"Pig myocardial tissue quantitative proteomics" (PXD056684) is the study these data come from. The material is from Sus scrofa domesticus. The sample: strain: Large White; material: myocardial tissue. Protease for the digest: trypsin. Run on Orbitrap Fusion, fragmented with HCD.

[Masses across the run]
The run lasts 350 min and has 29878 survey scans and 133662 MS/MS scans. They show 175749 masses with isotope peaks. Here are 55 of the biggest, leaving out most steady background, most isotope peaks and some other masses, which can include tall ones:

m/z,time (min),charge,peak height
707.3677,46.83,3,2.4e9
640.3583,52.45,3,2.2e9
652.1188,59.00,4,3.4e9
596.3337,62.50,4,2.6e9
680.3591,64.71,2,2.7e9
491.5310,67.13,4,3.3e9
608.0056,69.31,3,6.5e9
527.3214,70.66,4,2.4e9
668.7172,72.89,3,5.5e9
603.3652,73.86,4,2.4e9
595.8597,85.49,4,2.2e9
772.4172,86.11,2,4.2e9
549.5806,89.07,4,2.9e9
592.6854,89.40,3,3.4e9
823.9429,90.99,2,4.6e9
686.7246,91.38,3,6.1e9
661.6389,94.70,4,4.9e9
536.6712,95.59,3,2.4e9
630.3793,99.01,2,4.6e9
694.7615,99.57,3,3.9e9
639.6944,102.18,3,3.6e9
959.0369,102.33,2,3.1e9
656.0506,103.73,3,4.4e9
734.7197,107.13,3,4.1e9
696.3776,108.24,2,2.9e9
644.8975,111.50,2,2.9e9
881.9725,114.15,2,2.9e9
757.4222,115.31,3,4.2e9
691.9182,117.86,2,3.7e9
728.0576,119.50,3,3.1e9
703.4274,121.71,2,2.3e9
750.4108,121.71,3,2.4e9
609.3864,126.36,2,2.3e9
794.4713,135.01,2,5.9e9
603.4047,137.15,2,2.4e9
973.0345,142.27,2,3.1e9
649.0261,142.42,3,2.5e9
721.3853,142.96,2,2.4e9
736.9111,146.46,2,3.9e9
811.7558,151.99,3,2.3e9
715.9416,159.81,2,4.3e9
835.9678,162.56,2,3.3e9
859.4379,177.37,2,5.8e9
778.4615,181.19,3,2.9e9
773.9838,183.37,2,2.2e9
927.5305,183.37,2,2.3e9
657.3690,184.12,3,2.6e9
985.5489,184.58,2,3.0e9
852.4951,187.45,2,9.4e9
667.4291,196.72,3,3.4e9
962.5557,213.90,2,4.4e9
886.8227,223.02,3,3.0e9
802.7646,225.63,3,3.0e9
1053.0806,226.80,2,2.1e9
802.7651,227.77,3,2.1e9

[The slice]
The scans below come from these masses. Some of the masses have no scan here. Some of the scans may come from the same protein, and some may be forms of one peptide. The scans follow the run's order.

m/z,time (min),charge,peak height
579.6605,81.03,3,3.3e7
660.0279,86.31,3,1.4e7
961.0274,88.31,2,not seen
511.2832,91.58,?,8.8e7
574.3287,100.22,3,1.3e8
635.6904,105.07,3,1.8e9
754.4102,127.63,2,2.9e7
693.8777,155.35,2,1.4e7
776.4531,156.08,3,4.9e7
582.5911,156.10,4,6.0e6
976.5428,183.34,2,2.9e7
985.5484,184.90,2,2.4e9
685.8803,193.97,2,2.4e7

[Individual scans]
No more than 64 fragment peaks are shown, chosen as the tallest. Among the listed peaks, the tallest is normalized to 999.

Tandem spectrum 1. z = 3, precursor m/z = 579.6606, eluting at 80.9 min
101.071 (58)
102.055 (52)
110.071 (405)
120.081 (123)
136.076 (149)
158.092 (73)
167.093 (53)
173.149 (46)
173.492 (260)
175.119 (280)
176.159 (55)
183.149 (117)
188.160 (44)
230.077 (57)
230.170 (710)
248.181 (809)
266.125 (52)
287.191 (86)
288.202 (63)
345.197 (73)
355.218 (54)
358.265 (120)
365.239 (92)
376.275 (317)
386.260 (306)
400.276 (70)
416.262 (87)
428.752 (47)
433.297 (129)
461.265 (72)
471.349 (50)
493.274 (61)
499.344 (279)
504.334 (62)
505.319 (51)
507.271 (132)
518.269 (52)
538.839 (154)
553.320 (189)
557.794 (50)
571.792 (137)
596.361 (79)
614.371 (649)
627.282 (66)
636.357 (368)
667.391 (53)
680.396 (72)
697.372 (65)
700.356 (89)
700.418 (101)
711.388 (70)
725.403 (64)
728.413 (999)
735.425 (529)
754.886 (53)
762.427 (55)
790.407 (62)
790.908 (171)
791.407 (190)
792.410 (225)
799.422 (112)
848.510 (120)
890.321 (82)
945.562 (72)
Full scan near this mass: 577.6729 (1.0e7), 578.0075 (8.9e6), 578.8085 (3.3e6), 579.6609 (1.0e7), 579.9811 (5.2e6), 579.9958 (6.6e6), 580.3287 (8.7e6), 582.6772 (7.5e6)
Proposed peptide: [TMT6plex]-GVIDNPLVM[Oxidation]HQLR [confident]
From: Myosin-7 (MYH7, P79293)
Assignments:
101.071 imm Q
110.071 imm H
158.092 y1-NH3
175.119 y1
230.170 whole tag
287.191 b1
288.202 y2
358.265 a2
386.260 b2
416.262 y3
471.349 a3
499.344 b3
553.320 y4
596.361 b4-H2O
614.371 b4
636.357 y5-CH4SO
700.356 y5
700.418 a5
711.388 b5-NH3
728.413 b5
735.425 y6-CH4SO
799.422 y6
848.510 y7-CH4SO
945.562 y8-CH4SO

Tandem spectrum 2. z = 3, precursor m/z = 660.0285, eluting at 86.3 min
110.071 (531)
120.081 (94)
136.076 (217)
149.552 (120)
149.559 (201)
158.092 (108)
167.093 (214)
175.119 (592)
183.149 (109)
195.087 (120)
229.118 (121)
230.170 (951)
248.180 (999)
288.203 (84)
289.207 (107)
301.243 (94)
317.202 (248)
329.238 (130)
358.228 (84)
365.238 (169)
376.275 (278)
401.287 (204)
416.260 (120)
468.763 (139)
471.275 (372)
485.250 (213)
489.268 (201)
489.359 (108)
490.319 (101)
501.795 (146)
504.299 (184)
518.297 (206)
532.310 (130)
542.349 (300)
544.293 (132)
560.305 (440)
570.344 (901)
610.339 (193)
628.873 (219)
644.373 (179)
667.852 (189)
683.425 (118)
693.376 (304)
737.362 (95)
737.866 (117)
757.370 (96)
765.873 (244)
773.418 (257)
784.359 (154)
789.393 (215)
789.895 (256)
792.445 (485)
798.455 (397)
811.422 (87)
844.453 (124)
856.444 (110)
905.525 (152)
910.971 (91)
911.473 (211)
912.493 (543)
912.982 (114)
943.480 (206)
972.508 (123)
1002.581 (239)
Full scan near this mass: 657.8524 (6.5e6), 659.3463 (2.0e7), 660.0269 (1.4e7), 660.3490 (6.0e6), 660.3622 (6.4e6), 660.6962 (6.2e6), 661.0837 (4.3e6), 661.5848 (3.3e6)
Relative to scan 1, the neutral mass is about 241.10 Da heavier. Shared peaks include scan 1's y1, y2 and y3.
Proposed peptide: [TMT6plex]-SPGVIDNPLVM[Oxidation]H[Carbamidomethyl]QLR [fairly confident]
From: Myosin-7 (MYH7, P79293)
Assignments:
110.071 imm H
158.092 y1-NH3
175.119 y1
230.170 whole tag
288.203 y2
289.207 a1
317.202 b1
416.260 y3
471.275 b3
542.349 a4
570.344 b4
610.339 y4
683.425 b5
693.376 y5-CH4SO
757.370 y5
792.445 y6-CH4SO
798.455 b6
856.444 y6
905.525 y7-CH4SO
912.493 b7
1002.581 y8-CH4SO

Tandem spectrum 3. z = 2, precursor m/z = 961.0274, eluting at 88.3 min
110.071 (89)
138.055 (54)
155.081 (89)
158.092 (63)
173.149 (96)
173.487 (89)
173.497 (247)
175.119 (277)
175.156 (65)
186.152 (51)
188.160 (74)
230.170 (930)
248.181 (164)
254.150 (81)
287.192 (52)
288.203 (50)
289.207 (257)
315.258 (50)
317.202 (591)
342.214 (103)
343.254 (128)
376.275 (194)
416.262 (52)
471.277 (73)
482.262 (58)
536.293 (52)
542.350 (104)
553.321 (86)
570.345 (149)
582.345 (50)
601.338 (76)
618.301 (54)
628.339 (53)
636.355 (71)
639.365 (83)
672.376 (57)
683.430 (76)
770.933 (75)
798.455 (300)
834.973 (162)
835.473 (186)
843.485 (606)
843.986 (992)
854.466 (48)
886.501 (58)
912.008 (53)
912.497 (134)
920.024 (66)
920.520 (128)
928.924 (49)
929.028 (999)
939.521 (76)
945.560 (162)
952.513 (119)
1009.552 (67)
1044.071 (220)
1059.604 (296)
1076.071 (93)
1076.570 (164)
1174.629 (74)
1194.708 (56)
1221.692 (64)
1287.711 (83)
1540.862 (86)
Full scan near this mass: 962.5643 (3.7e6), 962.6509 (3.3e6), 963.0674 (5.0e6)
Relative to scan 2, this peptide measures about 57.02 Da lighter. Shared peaks include scan 2's b3, b4, b5, b6, b7, y1, y2 and y3. Moved by the same mass: that scan's y4 to 553.321.
Proposed peptide: [TMT6plex]-SPGVIDNPLVM[Oxidation]HQLR [confident]
From: Myosin-7 (MYH7, P79293)
Assignments:
110.071 imm H
158.092 y1-NH3
175.119 y1
230.170 whole tag
254.150 internal-PGV
288.203 y2
289.207 a1
317.202 b1
416.262 y3
471.277 b3
482.262 internal-PGVID
536.293 y4-NH3
542.350 a4
553.321 y4
570.345 b4
636.355 y5-CH4SO
683.430 b5
798.455 b6
912.497 b7
929.028 precursor-CH4SO^2+
945.560 y8-CH4SO
952.513 precursor-NH3^2+
1009.552 b8
1059.604 y9-CH4SO
1174.629 y10-CH4SO
1287.711 y11-CH4SO
1540.862 y14-CH4SO

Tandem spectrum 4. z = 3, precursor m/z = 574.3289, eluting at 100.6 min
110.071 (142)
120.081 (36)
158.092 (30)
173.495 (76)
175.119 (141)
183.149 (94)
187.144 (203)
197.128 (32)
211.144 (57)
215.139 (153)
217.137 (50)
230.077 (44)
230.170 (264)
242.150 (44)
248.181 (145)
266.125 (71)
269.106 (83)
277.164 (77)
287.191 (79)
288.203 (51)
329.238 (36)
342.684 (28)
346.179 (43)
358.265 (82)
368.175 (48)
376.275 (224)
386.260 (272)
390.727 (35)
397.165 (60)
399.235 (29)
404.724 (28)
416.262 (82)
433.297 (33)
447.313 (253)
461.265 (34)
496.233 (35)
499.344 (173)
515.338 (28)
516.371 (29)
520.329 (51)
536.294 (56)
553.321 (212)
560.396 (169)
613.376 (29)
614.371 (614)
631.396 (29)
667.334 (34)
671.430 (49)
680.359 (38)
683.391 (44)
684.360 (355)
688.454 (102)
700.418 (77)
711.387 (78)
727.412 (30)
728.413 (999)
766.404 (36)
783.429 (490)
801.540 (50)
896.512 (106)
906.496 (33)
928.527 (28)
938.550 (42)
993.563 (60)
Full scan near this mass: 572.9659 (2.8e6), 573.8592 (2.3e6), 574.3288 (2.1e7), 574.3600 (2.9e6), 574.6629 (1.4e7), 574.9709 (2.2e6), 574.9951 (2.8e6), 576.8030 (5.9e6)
Against scan 1, this peptide measures about 16.00 Da lighter. Shared peaks include scan 1's b2, b3, b4, b5, y1, y2, y3 and y4. Moved by the same mass: scan 1's y5 to 684.360, y6 to 783.429.
Proposed peptide: [TMT6plex]-GVIDNPLVMHQLR [confident]
From: Myosin-7 (MYH7, P79293)
Assignments:
110.071 imm H
158.092 y1-NH3
175.119 y1
183.149 internal-PL-CO
211.144 internal-PL
230.077 internal-DN
230.170 whole tag
242.150 internal-QL
266.125 internal-HQ
269.106 internal-MH
277.164 y4^2+
287.191 b1
288.203 y2
342.684 y5^2+
358.265 a2
368.175 internal-VMH
386.260 b2
397.165 internal-MHQ
399.235 y3-NH3
416.262 y3
496.233 internal-VMHQ
499.344 b3
536.294 y4-NH3
553.321 y4
614.371 b4
667.334 y5-NH3
684.360 y5
700.418 a5
711.387 b5-NH3
728.413 b5
766.404 y6-NH3
783.429 y6
896.512 y7
938.550 b7
993.563 y8

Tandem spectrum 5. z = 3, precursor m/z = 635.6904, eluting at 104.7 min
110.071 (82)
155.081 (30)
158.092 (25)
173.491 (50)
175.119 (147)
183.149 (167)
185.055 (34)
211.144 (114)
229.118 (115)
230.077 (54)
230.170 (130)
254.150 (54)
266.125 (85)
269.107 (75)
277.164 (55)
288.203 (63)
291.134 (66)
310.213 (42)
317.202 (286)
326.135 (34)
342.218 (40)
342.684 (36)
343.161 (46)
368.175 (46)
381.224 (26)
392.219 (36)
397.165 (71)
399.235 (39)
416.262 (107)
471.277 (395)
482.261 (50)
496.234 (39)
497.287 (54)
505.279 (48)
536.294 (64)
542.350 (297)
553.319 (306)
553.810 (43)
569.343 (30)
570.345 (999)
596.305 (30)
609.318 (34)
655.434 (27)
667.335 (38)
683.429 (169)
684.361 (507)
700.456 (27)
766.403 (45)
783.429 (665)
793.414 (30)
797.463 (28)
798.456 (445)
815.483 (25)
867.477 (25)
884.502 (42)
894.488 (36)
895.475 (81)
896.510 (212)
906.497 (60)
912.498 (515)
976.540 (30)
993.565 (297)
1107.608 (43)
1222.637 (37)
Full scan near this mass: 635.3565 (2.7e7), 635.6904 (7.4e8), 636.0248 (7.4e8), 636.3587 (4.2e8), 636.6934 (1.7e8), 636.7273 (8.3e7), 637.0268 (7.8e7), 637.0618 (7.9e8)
Against scan 3, this peptide measures about 15.99 Da lighter. Shared peaks include scan 3's b4, b5, b6, b7, y1, y2, y3 and y4.
Proposed peptide: [TMT6plex]-SPGVIDNPLVMHQLR [confident]
From: Myosin-7 (MYH7, P79293)
Assignments:
110.071 imm H
155.081 internal-PG
158.092 y1-NH3
175.119 y1
183.149 internal-PL-CO
211.144 internal-PL
229.118 internal-ID
230.077 internal-DN
230.170 whole tag
254.150 internal-PGV
266.125 internal-HQ
269.107 internal-MH
277.164 y4^2+
288.203 y2
310.213 internal-PLV
317.202 b1
342.684 y5^2+
343.161 internal-IDN
368.175 internal-VMH
392.219 y6^2+
397.165 internal-MHQ
399.235 y3-NH3
416.262 y3
471.277 b3
482.261 internal-PGVID
496.234 internal-VMHQ
497.287 y8^2+
536.294 y4-NH3
542.350 a4
553.319 y4
570.345 b4
596.305 internal-PGVIDN
655.434 a5
667.335 y5-NH3
683.429 b5
684.361 y5
766.403 y6-NH3
783.429 y6
798.456 b6
884.502 a7
894.488 b7-H2O
895.475 b7-NH3
896.510 y7
912.498 b7
976.540 y8-NH3
993.565 y8
1107.608 y9
1222.637 y10

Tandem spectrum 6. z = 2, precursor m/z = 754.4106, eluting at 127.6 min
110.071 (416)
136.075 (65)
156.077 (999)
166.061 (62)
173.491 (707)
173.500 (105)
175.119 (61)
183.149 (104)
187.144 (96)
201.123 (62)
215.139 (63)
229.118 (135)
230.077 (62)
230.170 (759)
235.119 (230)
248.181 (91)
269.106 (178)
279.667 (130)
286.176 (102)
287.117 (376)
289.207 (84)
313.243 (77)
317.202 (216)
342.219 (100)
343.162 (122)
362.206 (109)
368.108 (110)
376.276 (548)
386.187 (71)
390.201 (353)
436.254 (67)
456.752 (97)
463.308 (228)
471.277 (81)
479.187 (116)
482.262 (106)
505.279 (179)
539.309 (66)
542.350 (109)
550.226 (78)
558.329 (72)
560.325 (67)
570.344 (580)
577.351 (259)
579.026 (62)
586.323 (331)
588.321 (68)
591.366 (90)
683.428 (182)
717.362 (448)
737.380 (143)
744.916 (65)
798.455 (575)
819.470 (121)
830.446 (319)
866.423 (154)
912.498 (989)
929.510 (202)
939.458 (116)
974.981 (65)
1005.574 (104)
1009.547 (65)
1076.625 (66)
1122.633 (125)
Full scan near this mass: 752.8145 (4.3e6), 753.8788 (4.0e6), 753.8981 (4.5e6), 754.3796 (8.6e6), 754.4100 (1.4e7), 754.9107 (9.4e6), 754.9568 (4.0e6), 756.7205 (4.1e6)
Against scan 5, the neutral mass is about 397.24 Da lighter. Shared peaks include scan 5's b1, b3, b4, b5, b6 and b7. Shifted by that mass: scan 5's y4 to 156.077 (y1 here), y5 to 287.117 (y2 here), y6 to 386.187 (y3 here).
Proposed peptide: [TMT6plex]-SPGVIDNPLVMH [confident]
From: Myosin-7 (MYH7, P79293)
Assignments:
110.071 imm H
156.077 y1
230.170 whole tag
269.106 y2-H2O
287.117 y2
289.207 a1
317.202 b1
343.162 internal-IDN
386.187 y3
471.277 b3
482.262 internal-PGVID
542.350 a4
570.344 b4
683.428 b5
798.455 b6
912.498 b7
1009.547 b8
1122.633 b9

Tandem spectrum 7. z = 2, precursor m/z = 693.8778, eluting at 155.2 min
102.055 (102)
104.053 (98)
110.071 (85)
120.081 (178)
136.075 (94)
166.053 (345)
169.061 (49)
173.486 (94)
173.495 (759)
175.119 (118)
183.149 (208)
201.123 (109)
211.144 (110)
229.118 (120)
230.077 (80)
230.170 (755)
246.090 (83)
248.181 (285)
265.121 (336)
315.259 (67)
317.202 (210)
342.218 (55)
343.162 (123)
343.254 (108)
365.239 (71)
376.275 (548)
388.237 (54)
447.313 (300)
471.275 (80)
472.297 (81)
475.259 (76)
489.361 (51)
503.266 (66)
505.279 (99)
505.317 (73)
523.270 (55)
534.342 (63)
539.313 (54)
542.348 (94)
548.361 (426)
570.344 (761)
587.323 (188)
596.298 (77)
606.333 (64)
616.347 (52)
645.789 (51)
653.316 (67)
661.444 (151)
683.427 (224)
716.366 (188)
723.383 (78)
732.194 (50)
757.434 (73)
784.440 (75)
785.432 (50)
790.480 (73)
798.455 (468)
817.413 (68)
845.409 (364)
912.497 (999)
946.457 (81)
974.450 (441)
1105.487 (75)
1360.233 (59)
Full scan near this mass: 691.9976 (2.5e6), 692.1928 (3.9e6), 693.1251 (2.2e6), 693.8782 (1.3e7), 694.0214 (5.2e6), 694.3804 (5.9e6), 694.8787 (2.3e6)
Relative to scan 3, the neutral mass is about 534.30 Da lighter. Shared peaks include scan 3's b1, b3, b4, b5, b6 and b7.
Proposed peptide: [TMT6plex]-SPGVIDNPLVM[Oxidation] [confident]
From: Myosin-7 (MYH7, P79293)
Assignments:
102.055 y1-CH4SO
104.053 imm M
166.053 y1
201.123 y2-CH4SO
230.170 whole tag
265.121 y2
317.202 b1
343.162 internal-IDN
471.275 b3
475.259 y4
542.348 a4
570.344 b4
683.427 b5
798.455 b6
817.413 y7
912.497 b7

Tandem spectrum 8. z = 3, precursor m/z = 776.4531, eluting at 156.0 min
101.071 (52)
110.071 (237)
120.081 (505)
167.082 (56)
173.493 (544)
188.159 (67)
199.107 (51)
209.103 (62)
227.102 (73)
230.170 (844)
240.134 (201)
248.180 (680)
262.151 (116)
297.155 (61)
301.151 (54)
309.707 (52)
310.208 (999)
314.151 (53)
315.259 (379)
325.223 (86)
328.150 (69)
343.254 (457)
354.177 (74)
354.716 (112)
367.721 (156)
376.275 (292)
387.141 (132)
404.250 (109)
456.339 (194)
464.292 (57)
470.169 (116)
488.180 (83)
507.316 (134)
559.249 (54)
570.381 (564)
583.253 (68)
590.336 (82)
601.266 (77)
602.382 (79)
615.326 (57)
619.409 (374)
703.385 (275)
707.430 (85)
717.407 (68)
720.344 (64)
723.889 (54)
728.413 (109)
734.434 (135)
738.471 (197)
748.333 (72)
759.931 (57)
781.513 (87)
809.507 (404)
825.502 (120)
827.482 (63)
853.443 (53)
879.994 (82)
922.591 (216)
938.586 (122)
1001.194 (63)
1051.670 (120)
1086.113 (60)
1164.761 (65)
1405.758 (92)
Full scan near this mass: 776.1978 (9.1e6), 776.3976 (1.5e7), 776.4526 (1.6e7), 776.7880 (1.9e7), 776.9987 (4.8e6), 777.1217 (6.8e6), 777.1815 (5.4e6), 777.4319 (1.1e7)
Proposed peptide: [TMT6plex]-ILNPAAIPEGQFIDSRK[TMT6plex] [confident]
From: Myosin-7 (MYH7, P79293)
Assignments:
101.071 imm Q
120.081 imm F
199.107 internal-PE-CO
227.102 internal-PE
230.170 whole tag
240.134 internal-PAA
310.208 y3^2+
315.259 a1
343.254 b1
354.177 internal-NPAA
367.721 y4^2+
376.275 y1
456.339 b2
559.249 internal-PEGQF
570.381 b3
590.336 y8^2+
602.382 y3-NH3
619.409 y3
703.385 y10^2+
717.407 y4-NH3
734.434 y4
738.471 b5
759.931 y11^2+
781.513 a6
809.507 b6
922.591 b7
1405.758 y10

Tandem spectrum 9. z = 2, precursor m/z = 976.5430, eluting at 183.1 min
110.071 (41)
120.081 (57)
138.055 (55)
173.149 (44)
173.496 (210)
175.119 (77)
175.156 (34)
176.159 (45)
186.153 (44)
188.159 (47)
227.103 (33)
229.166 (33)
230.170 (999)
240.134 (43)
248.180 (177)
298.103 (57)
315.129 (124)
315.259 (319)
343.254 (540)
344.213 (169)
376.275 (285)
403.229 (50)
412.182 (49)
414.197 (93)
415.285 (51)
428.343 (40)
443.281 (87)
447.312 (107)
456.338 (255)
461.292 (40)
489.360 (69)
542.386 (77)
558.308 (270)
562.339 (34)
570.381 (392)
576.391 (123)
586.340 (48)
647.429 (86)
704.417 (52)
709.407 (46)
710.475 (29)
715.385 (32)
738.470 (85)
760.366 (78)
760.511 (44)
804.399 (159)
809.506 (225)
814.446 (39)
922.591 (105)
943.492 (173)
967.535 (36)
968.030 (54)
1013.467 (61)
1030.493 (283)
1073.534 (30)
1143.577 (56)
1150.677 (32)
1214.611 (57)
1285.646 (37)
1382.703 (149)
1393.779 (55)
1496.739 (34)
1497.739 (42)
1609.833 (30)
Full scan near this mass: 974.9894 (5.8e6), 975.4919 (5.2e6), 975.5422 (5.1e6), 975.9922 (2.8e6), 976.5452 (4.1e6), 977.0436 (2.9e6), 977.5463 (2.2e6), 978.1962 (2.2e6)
Compared with scan 8, the neutral mass is about 375.27 Da lighter. Shared peaks include that scan's b1, b2, b3, b5, b6 and b7. Moved by the same mass: scan 8's y10 to 1030.493 (y9 here).
Proposed peptide: [TMT6plex]-ILNPAAIPEGQFID[Dehydrated]SR [leaning]; or [TMT6plex]-ILNPAAIPEGQFIDS[Dehydrated]R [doubtful]
The fragments leave the site open.
From: Myosin-7 (MYH7, P79293), if the peptide is right
Assignments, taking the likeliest candidate:
120.081 imm F
175.119 y1
227.103 internal-PE
230.170 whole tag
240.134 internal-PAA
315.129 internal-EGQ
315.259 a1
343.254 b1
412.182 internal-PEGQ
428.343 a2
456.338 b2
542.386 a3
570.381 b3
710.475 a5
738.470 b5
804.399 y7
809.506 b6
922.591 b7
967.535 precursor-H2O^2+
968.030 precursor-NH3^2+
1013.467 y9-NH3
1030.493 y9
1143.577 y10
1214.611 y11
1285.646 y12
1382.703 y13
1496.739 y14
1497.739 y14 iso1
1609.833 y15

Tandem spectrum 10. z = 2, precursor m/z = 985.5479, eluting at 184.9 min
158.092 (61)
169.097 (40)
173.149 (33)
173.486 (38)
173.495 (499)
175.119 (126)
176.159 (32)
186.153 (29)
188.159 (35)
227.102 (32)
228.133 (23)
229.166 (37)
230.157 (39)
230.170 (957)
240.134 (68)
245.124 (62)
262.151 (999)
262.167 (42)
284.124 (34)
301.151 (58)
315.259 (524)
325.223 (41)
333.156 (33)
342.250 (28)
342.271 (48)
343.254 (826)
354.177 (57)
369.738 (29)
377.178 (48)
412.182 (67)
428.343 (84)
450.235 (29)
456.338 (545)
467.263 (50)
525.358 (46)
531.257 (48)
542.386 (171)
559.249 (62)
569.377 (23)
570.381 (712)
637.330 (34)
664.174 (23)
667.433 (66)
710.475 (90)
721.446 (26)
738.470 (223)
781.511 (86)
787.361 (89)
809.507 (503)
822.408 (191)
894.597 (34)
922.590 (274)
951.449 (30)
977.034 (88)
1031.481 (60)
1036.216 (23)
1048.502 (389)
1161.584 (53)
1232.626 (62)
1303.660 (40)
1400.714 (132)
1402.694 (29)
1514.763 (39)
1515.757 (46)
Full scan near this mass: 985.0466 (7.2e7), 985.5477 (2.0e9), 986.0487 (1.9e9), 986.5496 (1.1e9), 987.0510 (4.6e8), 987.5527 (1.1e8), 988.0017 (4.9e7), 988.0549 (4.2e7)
Relative to scan 8, this peptide measures about 357.26 Da lighter. Recurring here: that scan's b1, b2, b3, b5, b6 and b7. Moved by the same mass: scan 8's y3 to 262.151 (y2 here), y4 to 377.178 (y3 here), y10 to 1048.502 (y9 here).
Proposed peptide: [TMT6plex]-ILNPAAIPEGQFIDSR [confident]
From: Myosin-7 (MYH7, P79293)
Assignments:
158.092 y1-NH3
169.097 internal-PA
175.119 y1
227.102 internal-PE
228.133 internal-LN
230.170 whole tag
240.134 internal-PAA
245.124 y2-NH3
262.151 y2
284.124 internal-PEG
315.259 a1
333.156 internal-GQF
343.254 b1
354.177 internal-NPAA
377.178 y3
412.182 internal-PEGQ
428.343 a2
456.338 b2
542.386 a3
559.249 internal-PEGQF
570.381 b3
637.330 y5
667.433 b4
710.475 a5
721.446 b5-NH3
738.470 b5
781.511 a6
809.507 b6
822.408 y7
894.597 a7
922.590 b7
951.449 y8
977.034 precursor-NH3^2+
1031.481 y9-NH3
1048.502 y9
1161.584 y10
1232.626 y11
1303.660 y12
1400.714 y13
1514.763 y14
1515.757 y14 iso1

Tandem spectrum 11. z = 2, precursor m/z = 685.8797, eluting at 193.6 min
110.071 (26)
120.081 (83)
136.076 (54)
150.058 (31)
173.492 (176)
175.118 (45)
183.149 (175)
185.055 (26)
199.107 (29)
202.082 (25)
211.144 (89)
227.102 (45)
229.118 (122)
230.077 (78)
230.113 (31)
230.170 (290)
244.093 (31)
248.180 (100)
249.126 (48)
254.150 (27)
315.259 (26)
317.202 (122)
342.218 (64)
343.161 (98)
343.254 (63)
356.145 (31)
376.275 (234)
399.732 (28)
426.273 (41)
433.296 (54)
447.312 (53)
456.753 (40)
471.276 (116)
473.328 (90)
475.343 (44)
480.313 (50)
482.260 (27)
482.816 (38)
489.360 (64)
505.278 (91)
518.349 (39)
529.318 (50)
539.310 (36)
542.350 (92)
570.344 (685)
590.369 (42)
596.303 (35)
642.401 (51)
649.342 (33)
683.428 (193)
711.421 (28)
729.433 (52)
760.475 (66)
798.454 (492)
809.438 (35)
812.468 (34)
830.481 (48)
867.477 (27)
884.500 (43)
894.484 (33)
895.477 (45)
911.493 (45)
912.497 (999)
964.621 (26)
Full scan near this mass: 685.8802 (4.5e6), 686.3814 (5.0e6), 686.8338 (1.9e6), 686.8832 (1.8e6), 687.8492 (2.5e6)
Compared with scan 7, the neutral mass is about 16.00 Da lighter. Shared peaks include that scan's b1, b3, b4, b5, b6 and b7. Moved by the same mass: scan 7's y1 to 150.058, y2 to 249.126.
Proposed peptide: [TMT6plex]-SPGVIDNPLVM [confident]
From: Myosin-7 (MYH7, P79293)
Assignments:
150.058 y1
183.149 internal-PL-CO
202.082 internal-DN-CO
211.144 internal-PL
229.118 internal-ID
230.077 internal-DN
230.170 whole tag
249.126 y2
254.150 internal-PGV
317.202 b1
343.161 internal-IDN
471.276 b3
482.260 internal-PGVID
542.350 a4
570.344 b4
596.303 internal-PGVIDN
683.428 b5
798.454 b6
884.500 a7
894.484 b7-H2O
895.477 b7-NH3
912.497 b7

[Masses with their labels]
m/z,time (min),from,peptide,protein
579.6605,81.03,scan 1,[TMT6plex]-GVIDNPLVM[Oxidation]HQLR,MYH7
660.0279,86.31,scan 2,[TMT6plex]-SPGVIDNPLVM[Oxidation]H[Carbamidomethyl]QLR,MYH7
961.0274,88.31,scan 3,[TMT6plex]-SPGVIDNPLVM[Oxidation]HQLR,MYH7
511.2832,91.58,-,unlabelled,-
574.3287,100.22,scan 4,[TMT6plex]-GVIDNPLVMHQLR,MYH7
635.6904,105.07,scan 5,[TMT6plex]-SPGVIDNPLVMHQLR,MYH7
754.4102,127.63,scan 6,[TMT6plex]-SPGVIDNPLVMH,MYH7
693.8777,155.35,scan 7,[TMT6plex]-SPGVIDNPLVM[Oxidation],MYH7
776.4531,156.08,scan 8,[TMT6plex]-ILNPAAIPEGQFIDSRK[TMT6plex],MYH7
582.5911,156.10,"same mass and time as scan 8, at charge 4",[TMT6plex]-ILNPAAIPEGQFIDSRK[TMT6plex],MYH7
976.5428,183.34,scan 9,[TMT6plex]-ILNPAAIPEGQFID[Dehydrated]SR (uncertain),"MYH7, if the peptide is right"
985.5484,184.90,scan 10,[TMT6plex]-ILNPAAIPEGQFIDSR,MYH7
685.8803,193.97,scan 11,[TMT6plex]-SPGVIDNPLVM,MYH7

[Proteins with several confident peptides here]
- Scans 1, 2, 3, 4, 5, 6, 7, 8, 10 and 11: 6 peptides of Myosin-7 (MYH7, P79293). These scans cover residues 680-694 and 724-740 of its 1935 residues. Scan 9 may belong here too.